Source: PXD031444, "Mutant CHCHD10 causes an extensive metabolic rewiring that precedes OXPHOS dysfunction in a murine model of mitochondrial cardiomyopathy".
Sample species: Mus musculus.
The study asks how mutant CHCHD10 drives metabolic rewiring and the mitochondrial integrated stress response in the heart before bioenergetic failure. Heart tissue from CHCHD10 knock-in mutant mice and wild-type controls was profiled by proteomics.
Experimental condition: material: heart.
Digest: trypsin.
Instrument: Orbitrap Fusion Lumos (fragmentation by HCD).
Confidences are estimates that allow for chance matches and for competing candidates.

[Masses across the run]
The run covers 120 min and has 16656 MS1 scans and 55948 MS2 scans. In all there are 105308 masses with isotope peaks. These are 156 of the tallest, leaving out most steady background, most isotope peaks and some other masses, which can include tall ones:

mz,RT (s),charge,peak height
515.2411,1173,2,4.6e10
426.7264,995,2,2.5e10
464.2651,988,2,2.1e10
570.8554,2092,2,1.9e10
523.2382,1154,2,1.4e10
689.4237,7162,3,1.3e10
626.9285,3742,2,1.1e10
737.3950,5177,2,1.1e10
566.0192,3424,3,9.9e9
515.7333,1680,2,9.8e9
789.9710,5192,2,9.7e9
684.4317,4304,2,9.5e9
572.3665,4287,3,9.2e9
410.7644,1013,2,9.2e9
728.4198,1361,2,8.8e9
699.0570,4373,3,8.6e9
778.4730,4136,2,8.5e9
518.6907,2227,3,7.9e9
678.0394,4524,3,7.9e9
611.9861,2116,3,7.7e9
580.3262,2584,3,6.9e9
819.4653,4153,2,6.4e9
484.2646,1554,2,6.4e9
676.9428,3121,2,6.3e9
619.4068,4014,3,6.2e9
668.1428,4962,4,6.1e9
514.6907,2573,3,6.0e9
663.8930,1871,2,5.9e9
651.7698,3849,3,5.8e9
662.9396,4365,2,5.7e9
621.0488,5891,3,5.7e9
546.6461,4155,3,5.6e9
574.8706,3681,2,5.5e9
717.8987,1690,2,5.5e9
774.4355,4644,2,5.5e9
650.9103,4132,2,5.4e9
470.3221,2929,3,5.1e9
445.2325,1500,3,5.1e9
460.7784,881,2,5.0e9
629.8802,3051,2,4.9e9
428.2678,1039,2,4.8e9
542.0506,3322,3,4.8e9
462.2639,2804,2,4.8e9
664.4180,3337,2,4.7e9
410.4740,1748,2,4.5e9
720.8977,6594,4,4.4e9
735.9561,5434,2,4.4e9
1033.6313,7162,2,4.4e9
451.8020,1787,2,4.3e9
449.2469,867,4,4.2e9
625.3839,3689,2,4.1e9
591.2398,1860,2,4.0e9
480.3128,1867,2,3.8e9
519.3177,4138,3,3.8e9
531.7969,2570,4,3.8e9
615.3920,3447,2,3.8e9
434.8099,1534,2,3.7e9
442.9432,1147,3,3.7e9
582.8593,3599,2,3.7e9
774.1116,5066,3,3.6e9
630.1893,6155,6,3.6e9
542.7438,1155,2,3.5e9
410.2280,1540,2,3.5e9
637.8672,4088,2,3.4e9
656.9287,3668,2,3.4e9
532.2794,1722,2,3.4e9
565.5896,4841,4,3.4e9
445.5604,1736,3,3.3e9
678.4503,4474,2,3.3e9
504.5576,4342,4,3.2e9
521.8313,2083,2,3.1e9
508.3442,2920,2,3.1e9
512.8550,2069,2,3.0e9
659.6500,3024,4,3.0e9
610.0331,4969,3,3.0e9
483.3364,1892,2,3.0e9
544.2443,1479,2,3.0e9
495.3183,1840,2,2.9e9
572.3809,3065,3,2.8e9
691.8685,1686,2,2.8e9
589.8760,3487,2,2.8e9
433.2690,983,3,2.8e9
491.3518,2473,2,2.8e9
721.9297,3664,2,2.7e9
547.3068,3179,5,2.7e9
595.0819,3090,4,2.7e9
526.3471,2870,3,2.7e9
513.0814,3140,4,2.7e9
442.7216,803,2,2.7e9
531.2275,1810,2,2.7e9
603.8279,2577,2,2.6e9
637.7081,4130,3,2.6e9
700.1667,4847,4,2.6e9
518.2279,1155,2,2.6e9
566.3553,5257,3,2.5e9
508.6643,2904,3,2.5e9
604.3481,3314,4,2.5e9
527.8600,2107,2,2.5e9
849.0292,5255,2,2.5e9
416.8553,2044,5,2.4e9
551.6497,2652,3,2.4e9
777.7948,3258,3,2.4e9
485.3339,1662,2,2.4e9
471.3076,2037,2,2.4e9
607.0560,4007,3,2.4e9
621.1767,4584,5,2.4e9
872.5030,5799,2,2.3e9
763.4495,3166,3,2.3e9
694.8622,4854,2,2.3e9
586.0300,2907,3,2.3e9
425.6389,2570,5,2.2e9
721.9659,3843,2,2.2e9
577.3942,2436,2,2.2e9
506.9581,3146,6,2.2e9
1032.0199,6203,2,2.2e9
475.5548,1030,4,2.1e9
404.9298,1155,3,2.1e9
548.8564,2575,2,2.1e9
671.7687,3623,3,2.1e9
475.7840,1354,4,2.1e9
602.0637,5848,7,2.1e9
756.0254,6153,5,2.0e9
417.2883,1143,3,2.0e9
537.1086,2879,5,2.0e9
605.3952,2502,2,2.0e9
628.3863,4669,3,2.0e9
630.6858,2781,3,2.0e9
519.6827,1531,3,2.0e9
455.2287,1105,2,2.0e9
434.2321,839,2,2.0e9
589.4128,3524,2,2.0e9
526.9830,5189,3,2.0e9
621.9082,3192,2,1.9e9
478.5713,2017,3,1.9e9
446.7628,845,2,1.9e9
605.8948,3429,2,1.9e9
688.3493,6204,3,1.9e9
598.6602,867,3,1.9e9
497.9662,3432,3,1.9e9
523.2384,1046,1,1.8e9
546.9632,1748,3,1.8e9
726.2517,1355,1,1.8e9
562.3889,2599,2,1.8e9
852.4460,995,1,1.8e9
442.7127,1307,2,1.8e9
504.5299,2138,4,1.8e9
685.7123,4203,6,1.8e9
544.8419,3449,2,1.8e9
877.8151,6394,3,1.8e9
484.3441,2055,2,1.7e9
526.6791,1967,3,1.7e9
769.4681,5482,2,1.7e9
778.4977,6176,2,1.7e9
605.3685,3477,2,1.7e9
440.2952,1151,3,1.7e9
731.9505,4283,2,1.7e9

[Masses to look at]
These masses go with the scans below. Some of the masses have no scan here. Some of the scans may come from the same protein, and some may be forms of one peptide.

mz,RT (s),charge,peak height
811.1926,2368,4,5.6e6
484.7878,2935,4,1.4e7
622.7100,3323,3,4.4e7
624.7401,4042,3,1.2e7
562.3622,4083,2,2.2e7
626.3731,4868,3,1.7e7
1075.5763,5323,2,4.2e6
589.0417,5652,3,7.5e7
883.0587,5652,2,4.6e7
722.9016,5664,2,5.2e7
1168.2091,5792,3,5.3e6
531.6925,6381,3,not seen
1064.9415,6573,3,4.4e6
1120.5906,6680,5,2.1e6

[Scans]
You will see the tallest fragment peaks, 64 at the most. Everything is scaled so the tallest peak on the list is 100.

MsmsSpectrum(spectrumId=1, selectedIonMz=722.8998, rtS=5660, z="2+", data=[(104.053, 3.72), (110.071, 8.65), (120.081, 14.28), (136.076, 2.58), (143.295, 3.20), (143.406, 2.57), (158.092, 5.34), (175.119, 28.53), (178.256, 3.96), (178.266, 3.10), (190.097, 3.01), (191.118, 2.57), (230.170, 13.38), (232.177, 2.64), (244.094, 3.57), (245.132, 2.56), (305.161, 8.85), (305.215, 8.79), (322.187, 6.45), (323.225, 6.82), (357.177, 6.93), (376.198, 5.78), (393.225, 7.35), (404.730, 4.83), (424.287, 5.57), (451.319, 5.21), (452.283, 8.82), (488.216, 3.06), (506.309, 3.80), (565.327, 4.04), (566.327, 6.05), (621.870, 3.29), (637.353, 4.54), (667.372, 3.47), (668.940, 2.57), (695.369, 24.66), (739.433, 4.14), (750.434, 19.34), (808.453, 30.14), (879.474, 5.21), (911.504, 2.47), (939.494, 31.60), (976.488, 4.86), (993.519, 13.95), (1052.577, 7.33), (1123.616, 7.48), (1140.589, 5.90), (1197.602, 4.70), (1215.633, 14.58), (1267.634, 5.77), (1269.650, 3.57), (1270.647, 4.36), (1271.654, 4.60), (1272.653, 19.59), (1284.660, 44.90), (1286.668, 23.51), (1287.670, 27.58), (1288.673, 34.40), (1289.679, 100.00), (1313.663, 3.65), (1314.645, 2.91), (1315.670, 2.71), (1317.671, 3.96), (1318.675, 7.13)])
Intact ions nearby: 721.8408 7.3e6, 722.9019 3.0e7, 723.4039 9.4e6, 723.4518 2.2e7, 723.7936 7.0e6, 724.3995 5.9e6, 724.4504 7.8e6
Matched peaks:
* 175.119 = y1 +R
* 322.187 = y2 +F
* 393.225 = y3 +A
* 506.309 = y4 +I
* 637.353 = y5 +M
* 750.434 = y6 +L
* 879.474 = y7 +E
* 993.519 = y8 +N
* 452.283 = b1 +(tmtpro)-F
* 566.327 = b2 +N
* 695.369 = b3 +E
* 808.453 = b4 +L
* 939.494 = b5 +M
* 1052.577 = b6 +I
* 1123.616 = b7 +A
* 158.092 = y1-17
* 305.161 = y2-17
* 376.198 = y3-17
* 976.488 = y8-17
* 424.287 = a1
* 667.372 = a3
* 911.504 = a5
* 357.177 = internal NEL
* 488.216 = internal NELM
* 104.053 = imm. M
* 120.081 = imm. F
* 305.215 = cleaved tag
Likeliest peptide: (tmtpro)-FNELMIAFR [99%]

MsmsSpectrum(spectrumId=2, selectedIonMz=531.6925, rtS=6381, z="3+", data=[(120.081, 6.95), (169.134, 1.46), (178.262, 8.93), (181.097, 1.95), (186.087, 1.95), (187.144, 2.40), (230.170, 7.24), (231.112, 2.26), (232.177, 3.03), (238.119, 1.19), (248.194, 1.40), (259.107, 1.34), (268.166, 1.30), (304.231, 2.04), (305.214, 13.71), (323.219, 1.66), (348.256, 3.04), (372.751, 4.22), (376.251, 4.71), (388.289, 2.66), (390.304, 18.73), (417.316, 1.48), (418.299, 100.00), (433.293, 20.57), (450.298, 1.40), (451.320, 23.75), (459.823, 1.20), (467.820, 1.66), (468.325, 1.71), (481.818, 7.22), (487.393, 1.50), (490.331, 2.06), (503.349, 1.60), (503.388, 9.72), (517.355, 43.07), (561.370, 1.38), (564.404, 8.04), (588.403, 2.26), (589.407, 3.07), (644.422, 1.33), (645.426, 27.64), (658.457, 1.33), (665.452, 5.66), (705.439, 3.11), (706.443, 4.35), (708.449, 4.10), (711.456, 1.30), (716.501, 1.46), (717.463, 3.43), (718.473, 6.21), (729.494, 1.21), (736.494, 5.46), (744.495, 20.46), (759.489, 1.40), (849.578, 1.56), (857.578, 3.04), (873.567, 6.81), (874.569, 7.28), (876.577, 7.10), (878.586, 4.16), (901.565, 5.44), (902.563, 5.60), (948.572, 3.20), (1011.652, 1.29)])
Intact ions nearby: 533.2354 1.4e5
Matched peaks:
* 451.320 = y1 +K(tmtpro)
* 564.404 = y2 +I
* 665.452 = y3 +T
* 736.494 = y4 +A
* 849.578 = y5 +L
* 418.299 = b1 +(tmtpro)-L
* 645.426 = b3 +LN
* 744.495 = b4 +V
* 857.578 = b5 +L
* 718.473 = y4-18
* 1011.652 = b7-18
* 390.304 = a1
* 503.388 = a2
* 716.501 = a4
* 305.214 = cleaved tag
Likeliest peptide: (tmtpro)-LLNVLATIK(tmtpro) [99%]

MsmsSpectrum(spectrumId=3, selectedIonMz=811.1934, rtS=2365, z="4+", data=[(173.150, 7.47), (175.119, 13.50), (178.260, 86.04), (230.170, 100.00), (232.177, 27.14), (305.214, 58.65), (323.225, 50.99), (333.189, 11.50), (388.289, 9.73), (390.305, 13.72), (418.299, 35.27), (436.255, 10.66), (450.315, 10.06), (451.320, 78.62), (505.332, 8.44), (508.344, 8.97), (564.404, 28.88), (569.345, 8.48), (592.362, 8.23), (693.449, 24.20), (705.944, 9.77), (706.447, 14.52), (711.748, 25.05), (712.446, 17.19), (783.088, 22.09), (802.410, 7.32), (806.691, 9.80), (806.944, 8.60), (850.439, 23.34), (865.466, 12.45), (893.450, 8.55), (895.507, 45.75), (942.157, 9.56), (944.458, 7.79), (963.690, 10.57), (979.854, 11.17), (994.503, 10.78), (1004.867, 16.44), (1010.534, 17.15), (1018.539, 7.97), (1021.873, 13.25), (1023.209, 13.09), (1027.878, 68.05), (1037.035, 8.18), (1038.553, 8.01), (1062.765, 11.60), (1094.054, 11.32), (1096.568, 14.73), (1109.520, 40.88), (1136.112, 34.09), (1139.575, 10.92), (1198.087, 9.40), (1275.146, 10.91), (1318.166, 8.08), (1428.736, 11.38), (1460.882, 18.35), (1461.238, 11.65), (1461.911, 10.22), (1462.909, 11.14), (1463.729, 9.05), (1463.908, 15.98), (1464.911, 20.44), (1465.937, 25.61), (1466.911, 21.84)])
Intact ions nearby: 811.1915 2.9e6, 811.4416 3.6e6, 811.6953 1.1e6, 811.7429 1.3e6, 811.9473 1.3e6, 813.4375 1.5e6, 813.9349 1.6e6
Matched peaks:
* 451.320 = y1 +K(tmtpro)
* 564.404 = y2 +I
* 693.449 = y3 +E
* 895.507 = y5 +SD
* 1010.534 = y6 +D
* 1139.575 = y7 +E
* 711.748 = y10(3+) +K(tmtpro)K(tmtpro)E
* 942.157 = y17(3+)
* 418.299 = b1 +(tmtpro)-L
* 505.332 = b2 +S
* 592.362 = b3 +S
* 865.466 = b6 +GSE
* 994.503 = b7 +E
* 1109.520 = b8 +D
* 783.088 = b13(3+)
* 1275.146 = b15(2+) +SD
* 850.439 = b15(3+)
* 893.450 = b16(3+) +E
* 390.305 = a1
* 806.691 = parent-18(4+)
* 305.214 = cleaved tag
* 806.944 = parent-18(4+) 13C
Likeliest peptide: (tmtpro)-LSSGSEEDK(tmtpro)K(tmtpro)EEDSDEIK(tmtpro) [99%]

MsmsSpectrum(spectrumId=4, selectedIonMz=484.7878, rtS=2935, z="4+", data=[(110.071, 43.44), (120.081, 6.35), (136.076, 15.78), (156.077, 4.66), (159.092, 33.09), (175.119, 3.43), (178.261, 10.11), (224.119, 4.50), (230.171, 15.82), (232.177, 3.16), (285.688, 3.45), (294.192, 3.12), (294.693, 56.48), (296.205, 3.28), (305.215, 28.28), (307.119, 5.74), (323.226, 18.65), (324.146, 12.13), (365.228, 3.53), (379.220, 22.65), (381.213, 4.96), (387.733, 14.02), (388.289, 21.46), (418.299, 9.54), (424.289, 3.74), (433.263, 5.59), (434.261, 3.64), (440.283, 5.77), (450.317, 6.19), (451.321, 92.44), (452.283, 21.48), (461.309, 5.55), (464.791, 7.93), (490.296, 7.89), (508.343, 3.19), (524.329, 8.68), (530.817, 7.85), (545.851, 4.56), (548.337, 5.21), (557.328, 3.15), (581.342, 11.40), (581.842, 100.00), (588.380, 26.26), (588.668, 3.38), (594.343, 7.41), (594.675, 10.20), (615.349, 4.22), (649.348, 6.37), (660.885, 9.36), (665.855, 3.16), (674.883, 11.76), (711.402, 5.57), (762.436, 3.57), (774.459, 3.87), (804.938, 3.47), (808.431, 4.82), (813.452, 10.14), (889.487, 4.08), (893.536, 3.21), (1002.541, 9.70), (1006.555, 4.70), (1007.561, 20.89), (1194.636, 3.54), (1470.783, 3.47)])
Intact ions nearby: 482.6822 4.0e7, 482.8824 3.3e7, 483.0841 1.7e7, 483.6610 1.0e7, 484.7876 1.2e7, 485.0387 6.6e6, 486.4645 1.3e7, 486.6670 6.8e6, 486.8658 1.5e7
Matched peaks:
* 451.321 = y1 +K(tmtpro)
* 588.380 = y2 +H
* 294.693 = y2(2+)
* 774.459 = y3 +W
* 387.733 = y3(2+)
* 889.487 = y4 +D
* 452.283 = b1 +(tmtpro)-F
* 615.349 = b2 +Y
* 524.329 = b3(2+) +K(tmtpro)
* 581.842 = b4(2+) +D
* 674.883 = b5(2+) +W
* 379.220 = y3-17(2+)
* 424.289 = a1
* 324.146 = internal WH
* 548.337 = internal K(tmtpro)D
* 711.402 = internal YK(tmtpro)D
* 110.071 = imm. H
* 120.081 = imm. F
* 136.076 = imm. Y
* 159.092 = imm. W
* 305.215 = cleaved tag
Likeliest peptide: (tmtpro)-FYK(tmtpro)DWHK(tmtpro) [99%]

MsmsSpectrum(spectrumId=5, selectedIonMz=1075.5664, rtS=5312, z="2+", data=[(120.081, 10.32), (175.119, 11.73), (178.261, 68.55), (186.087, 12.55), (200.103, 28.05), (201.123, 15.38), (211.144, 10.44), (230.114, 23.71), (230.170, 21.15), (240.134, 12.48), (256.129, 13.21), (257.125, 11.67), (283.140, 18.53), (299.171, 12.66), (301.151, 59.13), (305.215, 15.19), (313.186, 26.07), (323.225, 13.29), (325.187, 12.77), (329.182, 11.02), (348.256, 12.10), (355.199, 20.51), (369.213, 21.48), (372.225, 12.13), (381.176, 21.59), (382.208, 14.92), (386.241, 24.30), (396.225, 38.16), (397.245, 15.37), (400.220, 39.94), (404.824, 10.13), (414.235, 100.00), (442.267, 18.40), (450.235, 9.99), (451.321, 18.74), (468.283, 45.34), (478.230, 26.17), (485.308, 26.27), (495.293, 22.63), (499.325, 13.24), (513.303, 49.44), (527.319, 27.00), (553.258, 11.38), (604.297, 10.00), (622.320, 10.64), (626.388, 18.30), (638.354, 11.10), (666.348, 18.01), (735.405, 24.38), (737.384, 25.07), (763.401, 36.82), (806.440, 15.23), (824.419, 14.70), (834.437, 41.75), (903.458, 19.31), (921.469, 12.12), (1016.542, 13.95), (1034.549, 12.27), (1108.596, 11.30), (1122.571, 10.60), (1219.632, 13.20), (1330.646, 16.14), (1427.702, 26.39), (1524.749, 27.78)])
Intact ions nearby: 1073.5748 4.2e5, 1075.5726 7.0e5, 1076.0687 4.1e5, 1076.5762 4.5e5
Matched peaks:
* 604.297 = y6
* 1330.646 = y14
* 1427.702 = y15 +P
* 1524.749 = y16 +P
* 201.123 = b2 +VT
* 329.182 = b4 +GA
* 400.220 = b5 +A
* 513.303 = b6 +L
* 626.388 = b7 +I
* 240.134 = b3-18
* 382.208 = b5-18
* 495.293 = b6-18
* 372.225 = a5
* 485.308 = a6
Likeliest peptide: VTGAALIPPPGETALASLGQASE [90%]

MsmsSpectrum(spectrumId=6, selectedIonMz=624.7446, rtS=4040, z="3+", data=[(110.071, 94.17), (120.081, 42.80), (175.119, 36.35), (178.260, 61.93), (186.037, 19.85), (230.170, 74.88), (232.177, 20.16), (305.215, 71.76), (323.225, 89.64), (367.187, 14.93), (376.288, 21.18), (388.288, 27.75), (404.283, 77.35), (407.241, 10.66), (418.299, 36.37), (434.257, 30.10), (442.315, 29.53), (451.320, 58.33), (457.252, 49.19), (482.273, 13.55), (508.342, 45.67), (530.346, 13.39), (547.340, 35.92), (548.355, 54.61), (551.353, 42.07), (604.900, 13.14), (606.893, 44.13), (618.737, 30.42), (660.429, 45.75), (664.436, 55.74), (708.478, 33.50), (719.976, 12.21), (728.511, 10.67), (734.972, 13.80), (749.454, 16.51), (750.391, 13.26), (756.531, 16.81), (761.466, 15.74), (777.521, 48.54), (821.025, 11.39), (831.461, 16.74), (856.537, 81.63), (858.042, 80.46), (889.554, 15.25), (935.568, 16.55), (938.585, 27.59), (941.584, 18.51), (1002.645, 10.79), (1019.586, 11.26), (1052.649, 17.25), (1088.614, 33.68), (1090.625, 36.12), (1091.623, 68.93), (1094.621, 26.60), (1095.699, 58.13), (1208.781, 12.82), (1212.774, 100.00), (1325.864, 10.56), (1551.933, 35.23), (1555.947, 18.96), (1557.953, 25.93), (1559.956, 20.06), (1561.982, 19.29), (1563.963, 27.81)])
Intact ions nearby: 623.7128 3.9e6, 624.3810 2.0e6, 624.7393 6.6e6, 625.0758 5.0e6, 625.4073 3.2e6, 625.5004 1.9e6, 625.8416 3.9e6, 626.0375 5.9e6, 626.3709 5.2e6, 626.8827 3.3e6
Matched peaks:
* 451.320 = y1 +K(tmtpro)
* 442.315 = y2(2+) +K(tmtpro)
* 1095.699 = y4 +PD
* 548.355 = y4(2+)
* 1208.781 = y5 +L
* 604.900 = y5(2+)
* 734.972 = y7(2+) +FL
* 404.283 = b1 +(tmtpro)-V
* 551.353 = b2 +F
* 664.436 = b3 +L
* 777.521 = b4 +L
* 376.288 = a1
* 618.737 = parent-18(3+)
* 120.081 = imm. F
* 305.215 = cleaved tag
Likeliest peptide: (tmtpro)-VFLLPDK(tmtpro)K(tmtpro) [99%]
Likely co-fragmented peptide: (tmtpro)-ELLPLIK(tmtpro)PQGR (3+, m/z 624.74): y1 175.119, y4 457.252, b2 547.340, b3 660.429, y5 889.554, y6 1002.645, y8 1212.774, y9 1325.864

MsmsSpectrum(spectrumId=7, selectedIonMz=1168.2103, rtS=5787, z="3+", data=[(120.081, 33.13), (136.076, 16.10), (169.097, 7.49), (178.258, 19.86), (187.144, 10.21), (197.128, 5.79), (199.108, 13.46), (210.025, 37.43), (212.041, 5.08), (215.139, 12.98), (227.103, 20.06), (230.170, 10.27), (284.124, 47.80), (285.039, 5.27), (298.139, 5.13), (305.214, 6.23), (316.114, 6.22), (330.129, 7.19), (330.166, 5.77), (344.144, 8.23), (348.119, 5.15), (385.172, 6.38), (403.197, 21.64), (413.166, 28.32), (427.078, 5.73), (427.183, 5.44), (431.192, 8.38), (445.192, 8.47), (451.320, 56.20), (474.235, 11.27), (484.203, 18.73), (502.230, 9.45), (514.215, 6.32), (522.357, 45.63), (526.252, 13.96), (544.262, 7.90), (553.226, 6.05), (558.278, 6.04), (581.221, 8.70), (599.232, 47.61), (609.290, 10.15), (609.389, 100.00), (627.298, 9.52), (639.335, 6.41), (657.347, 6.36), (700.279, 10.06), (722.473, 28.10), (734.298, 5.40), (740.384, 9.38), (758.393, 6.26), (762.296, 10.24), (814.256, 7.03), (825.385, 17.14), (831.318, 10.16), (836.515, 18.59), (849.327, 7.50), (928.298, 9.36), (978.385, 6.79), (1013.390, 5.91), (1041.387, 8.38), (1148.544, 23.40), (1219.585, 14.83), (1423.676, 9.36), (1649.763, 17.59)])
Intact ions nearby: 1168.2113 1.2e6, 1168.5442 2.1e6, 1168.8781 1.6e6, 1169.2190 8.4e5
Matched peaks: -
Likeliest peptide: unknown

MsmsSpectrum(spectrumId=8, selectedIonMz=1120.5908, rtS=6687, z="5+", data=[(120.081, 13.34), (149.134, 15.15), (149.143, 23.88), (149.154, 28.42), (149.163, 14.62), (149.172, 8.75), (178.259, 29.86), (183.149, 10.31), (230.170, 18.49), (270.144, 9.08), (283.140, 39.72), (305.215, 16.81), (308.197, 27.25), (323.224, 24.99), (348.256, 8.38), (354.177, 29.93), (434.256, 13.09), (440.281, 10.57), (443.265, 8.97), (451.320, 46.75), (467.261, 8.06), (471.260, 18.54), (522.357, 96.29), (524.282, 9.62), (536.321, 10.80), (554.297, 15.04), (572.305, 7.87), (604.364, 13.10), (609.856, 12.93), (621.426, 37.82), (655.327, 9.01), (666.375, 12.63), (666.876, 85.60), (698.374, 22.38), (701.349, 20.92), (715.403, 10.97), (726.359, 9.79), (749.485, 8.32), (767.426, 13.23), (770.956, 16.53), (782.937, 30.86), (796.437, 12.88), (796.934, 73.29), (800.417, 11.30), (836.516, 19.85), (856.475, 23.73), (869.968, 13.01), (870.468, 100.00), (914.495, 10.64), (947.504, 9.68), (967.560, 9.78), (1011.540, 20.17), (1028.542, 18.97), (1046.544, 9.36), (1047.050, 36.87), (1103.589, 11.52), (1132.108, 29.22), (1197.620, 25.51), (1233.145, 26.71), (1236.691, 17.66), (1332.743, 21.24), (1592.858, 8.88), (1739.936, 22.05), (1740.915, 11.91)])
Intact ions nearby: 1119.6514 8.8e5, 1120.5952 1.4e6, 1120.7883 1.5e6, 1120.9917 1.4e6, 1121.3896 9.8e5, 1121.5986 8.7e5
Matched peaks: -
Likeliest peptide: unassigned

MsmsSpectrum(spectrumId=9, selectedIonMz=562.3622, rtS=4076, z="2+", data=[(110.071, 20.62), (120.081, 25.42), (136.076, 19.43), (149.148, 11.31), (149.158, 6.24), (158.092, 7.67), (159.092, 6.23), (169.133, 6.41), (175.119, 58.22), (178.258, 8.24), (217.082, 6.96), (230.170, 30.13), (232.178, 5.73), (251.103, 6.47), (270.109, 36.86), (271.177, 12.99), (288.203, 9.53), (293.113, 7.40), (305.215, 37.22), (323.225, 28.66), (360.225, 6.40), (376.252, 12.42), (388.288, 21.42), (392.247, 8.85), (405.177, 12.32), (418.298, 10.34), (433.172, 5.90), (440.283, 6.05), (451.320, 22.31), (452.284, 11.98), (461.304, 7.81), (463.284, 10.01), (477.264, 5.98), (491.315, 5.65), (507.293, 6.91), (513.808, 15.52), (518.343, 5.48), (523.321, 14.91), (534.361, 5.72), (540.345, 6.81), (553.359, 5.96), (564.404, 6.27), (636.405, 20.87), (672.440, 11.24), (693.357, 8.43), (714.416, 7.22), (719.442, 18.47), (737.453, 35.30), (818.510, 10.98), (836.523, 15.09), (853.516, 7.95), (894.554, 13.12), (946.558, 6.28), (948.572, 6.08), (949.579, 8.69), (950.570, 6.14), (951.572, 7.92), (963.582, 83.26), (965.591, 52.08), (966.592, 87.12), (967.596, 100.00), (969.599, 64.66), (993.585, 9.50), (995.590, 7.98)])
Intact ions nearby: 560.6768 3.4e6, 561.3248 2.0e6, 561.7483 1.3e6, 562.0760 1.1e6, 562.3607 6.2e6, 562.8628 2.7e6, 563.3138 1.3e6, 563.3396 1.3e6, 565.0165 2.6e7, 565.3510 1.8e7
Matched peaks:
* 175.119 = y1 +R
* 288.203 = y2 +I
* 672.440 = y6
* 452.284 = b1 +(tmtpro)-F
* 523.321 = b2 +A
* 636.405 = b3 +L
* 737.453 = b4 +T
* 836.523 = b5 +V
* 158.092 = y1-17
* 271.177 = y2-17
* 719.442 = b4-18
* 818.510 = b5-18
* 553.359 = parent-18(2+)
* 120.081 = imm. F
* 305.215 = cleaved tag
Likeliest peptide: (tmtpro)-FALTVIR [99%]

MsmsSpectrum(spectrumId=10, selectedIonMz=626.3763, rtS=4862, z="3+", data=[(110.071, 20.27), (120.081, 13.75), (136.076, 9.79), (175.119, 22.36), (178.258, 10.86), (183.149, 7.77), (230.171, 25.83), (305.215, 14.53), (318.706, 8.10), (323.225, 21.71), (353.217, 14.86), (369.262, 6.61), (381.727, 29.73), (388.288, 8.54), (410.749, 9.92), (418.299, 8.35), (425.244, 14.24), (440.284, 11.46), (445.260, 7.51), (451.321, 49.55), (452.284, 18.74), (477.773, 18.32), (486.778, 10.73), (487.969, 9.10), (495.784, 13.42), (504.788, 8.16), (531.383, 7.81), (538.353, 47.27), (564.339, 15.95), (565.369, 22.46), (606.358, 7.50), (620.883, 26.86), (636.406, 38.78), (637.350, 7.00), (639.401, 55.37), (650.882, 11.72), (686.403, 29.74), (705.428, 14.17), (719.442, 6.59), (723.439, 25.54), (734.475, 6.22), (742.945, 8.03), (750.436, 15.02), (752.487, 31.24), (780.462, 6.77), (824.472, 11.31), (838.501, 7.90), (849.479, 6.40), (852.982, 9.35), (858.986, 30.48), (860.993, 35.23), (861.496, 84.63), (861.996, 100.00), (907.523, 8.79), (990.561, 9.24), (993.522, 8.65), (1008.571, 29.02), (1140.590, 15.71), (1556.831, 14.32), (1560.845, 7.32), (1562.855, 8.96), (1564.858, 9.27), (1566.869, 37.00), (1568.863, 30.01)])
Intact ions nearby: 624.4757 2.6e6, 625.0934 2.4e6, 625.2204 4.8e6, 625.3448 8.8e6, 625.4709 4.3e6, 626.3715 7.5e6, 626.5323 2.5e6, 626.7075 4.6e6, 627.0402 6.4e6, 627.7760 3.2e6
Relative to scan 1, this peptide measures about 432.32 Da heavier. Shared peaks include that scan's y1, y5, y6 and y8.
Matched peaks:
* 175.119 = y1 +R
* 637.350 = y5
* 750.436 = y6 +L
* 993.522 = y8 +NE
* 1140.590 = y9 +F
* 369.262 = b1(2+) +(tmtpro)-K(tmtpro)
* 564.339 = b4(2+) +FNE
* 620.883 = b5(2+) +L
* 686.403 = b6(2+) +M
* 742.945 = b7(2+) +I
* 120.081 = imm. F
* 305.215 = cleaved tag
Likeliest peptide: (tmtpro)-K(tmtpro)FNELMIAFR [90%]

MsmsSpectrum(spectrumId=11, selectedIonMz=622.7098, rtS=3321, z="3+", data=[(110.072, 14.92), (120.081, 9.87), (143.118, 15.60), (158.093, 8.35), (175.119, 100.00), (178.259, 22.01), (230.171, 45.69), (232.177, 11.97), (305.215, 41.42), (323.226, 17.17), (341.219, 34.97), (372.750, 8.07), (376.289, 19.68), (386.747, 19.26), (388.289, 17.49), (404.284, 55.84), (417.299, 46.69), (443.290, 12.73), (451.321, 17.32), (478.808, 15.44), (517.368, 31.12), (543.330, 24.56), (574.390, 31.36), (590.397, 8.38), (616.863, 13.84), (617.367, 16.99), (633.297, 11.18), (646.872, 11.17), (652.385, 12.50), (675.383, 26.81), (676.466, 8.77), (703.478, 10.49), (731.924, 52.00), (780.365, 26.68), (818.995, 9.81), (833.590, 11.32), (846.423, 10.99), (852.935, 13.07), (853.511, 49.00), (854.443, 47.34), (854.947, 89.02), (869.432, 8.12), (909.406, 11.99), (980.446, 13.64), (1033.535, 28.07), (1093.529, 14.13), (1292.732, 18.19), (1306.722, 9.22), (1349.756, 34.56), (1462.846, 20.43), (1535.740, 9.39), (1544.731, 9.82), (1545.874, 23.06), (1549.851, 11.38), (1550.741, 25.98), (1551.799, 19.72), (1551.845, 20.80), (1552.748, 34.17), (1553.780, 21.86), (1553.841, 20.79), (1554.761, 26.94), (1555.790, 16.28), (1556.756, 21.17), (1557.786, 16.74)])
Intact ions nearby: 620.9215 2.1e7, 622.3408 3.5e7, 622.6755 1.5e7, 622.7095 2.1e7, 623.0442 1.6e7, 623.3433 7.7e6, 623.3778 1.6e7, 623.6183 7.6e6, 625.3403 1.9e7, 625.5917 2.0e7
Matched peaks:
* 175.119 = y1 +R
* 833.590 = y4 +ILK(tmtpro)
* 417.299 = y4(2+)
* 1292.732 = y8
* 646.872 = y8(2+)
* 1349.756 = y9 +G
* 675.383 = y9(2+)
* 1462.846 = y10 +L
* 731.924 = y10(2+)
* 404.284 = b1 +(tmtpro)-V
* 517.368 = b2 +L
* 574.390 = b3 +G
* 1033.535 = b7
* 158.093 = y1-17
* 590.397 = y2-17
* 703.478 = y3-17
* 376.289 = a1
* 305.215 = cleaved tag
Likeliest peptide: (tmtpro)-VLGPC(cam)SDILK(tmtpro)R [99%]

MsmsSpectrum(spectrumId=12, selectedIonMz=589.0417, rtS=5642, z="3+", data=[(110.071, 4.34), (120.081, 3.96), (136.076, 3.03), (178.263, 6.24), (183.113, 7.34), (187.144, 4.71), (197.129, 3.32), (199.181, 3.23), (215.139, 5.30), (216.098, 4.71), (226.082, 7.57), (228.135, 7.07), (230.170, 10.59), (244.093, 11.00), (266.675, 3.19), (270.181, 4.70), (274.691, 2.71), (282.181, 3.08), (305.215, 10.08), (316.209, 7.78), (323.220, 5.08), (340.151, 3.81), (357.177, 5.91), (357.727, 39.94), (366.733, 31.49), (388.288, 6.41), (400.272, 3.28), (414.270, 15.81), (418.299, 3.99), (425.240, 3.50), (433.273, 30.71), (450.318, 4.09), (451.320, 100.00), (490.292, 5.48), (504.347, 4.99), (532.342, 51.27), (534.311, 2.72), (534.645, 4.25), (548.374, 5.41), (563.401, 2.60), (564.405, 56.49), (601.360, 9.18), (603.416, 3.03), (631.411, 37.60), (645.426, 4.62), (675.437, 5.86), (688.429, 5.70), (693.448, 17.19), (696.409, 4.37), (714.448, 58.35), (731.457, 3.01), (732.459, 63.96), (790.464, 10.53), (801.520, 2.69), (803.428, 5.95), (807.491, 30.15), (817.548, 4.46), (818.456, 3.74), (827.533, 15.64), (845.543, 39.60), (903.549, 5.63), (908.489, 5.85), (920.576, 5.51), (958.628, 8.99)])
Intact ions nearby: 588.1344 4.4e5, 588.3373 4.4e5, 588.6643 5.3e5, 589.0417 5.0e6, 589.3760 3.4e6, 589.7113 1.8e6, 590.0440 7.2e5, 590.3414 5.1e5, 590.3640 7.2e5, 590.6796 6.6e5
Matched peaks:
* 451.320 = y1 +K(tmtpro)
* 564.405 = y2 +L
* 693.448 = y3 +E
* 807.491 = y4 +N
* 920.576 = y5 +L
* 433.273 = b1 +(tmtpro)-Q
* 532.342 = b2 +V
* 631.411 = b3 +V
* 732.459 = b4 +T
* 845.543 = b5 +L
* 958.628 = b6 +L
* 675.437 = y3-18
* 790.464 = y4-17
* 903.549 = y5-17
* 714.448 = b4-18
* 827.533 = b5-18
* 504.347 = a2
* 603.416 = a3
* 817.548 = a5
* 187.144 = internal TL-28
* 197.129 = internal TL-18
* 215.139 = internal TL
* 216.098 = internal NE-28
* 226.082 = internal NE-18
* 228.135 = internal LN
* 244.093 = internal NE
* 357.177 = internal LNE
* 305.215 = cleaved tag
Likeliest peptide: (tmtpro)-QVVTLLNELK(tmtpro) [99%]

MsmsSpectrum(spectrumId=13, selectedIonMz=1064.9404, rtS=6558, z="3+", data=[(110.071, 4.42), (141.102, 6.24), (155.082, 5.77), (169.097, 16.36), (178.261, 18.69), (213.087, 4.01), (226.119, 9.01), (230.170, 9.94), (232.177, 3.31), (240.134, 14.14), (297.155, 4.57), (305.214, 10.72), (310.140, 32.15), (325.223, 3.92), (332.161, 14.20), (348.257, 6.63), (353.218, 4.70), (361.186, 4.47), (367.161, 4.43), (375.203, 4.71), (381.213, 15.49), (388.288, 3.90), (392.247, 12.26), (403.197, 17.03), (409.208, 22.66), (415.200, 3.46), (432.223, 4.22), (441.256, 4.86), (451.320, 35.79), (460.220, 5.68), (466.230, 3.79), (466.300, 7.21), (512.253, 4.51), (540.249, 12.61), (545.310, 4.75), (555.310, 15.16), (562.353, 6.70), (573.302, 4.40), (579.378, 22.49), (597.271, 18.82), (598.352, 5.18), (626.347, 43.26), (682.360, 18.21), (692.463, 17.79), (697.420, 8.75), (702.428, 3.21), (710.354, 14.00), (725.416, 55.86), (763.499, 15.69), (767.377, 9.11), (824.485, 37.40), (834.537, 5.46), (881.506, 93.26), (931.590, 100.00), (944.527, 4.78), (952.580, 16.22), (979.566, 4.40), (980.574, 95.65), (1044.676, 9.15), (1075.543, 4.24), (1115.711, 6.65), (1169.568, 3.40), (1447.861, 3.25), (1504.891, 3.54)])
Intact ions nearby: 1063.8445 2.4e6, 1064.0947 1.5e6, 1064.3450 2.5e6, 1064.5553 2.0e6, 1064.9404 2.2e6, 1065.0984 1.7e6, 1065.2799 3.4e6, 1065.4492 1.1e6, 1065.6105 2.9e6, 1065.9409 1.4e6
Matched peaks:
* 451.320 = y1 +K(tmtpro)
* 579.378 = y2 +Q
* 692.463 = y3 +L
* 763.499 = y4 +A
* 834.537 = y5 +A
* 931.590 = y6 +P
* 466.300 = y6(2+)
* 1044.676 = y7 +I
* 1115.711 = y8 +A
* 392.247 = b1 +(tmtpro)-S
* 555.310 = b2 +Y
* 626.347 = b3 +A
* 725.416 = b4 +V
* 824.485 = b5 +V
* 881.506 = b6 +G
* 980.574 = b7 +V
* 562.353 = y2-17
* 598.352 = a3
* 697.420 = a4
* 952.580 = a7
* 141.102 = internal PA-28
* 155.082 = internal GP
* 169.097 = internal PA
* 213.087 = internal PD
* 226.119 = internal GPA
* 240.134 = internal PAA
* 310.140 = internal PPD
* 332.161 = internal PAY
* 353.218 = internal VGVP
* 403.197 = internal PAYA
* 409.208 = internal VPPD
* 540.249 = internal PPDVM
* 597.271 = internal PPDVMG
* 305.214 = cleaved tag
Likeliest peptide: (tmtpro)-SYAVVGVPPDVMGIGPAYAIPAALQK(tmtpro) [99%]

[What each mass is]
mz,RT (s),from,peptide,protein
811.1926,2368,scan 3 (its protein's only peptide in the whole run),(tmtpro)-LSSGSEEDK(tmtpro)K(tmtpro)EEDSDEIK(tmtpro),Chordc1 (rests on one peptide)
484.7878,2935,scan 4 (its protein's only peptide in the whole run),(tmtpro)-FYK(tmtpro)DWHK(tmtpro),Rpl3l (rests on one peptide)
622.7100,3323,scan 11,(tmtpro)-VLGPC(cam)SDILK(tmtpro)R,Prkar1a
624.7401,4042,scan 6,(tmtpro)-VFLLPDK(tmtpro)K(tmtpro),Syt1 (or a close relative)
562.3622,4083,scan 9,(tmtpro)-FALTVIR,Tigar
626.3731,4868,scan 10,(tmtpro)-K(tmtpro)FNELMIAFR,Coq7
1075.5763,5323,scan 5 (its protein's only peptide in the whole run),VTGAALIPPPGETALASLGQASE,Ndufaf3 (rests on one peptide)
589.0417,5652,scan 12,(tmtpro)-QVVTLLNELK(tmtpro),Acaa1a (or a close relative)
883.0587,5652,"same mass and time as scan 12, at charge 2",(tmtpro)-QVVTLLNELK(tmtpro),Acaa1a (or a close relative)
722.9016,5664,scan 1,(tmtpro)-FNELMIAFR,Coq7
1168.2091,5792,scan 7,unlabelled,-
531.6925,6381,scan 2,(tmtpro)-LLNVLATIK(tmtpro),Fam20b
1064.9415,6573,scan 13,(tmtpro)-SYAVVGVPPDVMGIGPAYAIPAALQK(tmtpro),Acaa1a (or a close relative)
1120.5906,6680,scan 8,unlabelled,-

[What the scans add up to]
- Scans 1 and 10: 2 peptides of NADPH-dependent 3-demethoxyubiquinone 3-hydroxylase, mitochondrial (Coq7, P97478). These scans cover residues 96-105 of its 217 residues.
- Scans 12 and 13: 2 peptides of 3-ketoacyl-CoA thiolase A, peroxisomal (Acaa1a, Q921H8). These scans cover residues 306-331 and 386-395 of its 424 residues. Each could also come from a close relative.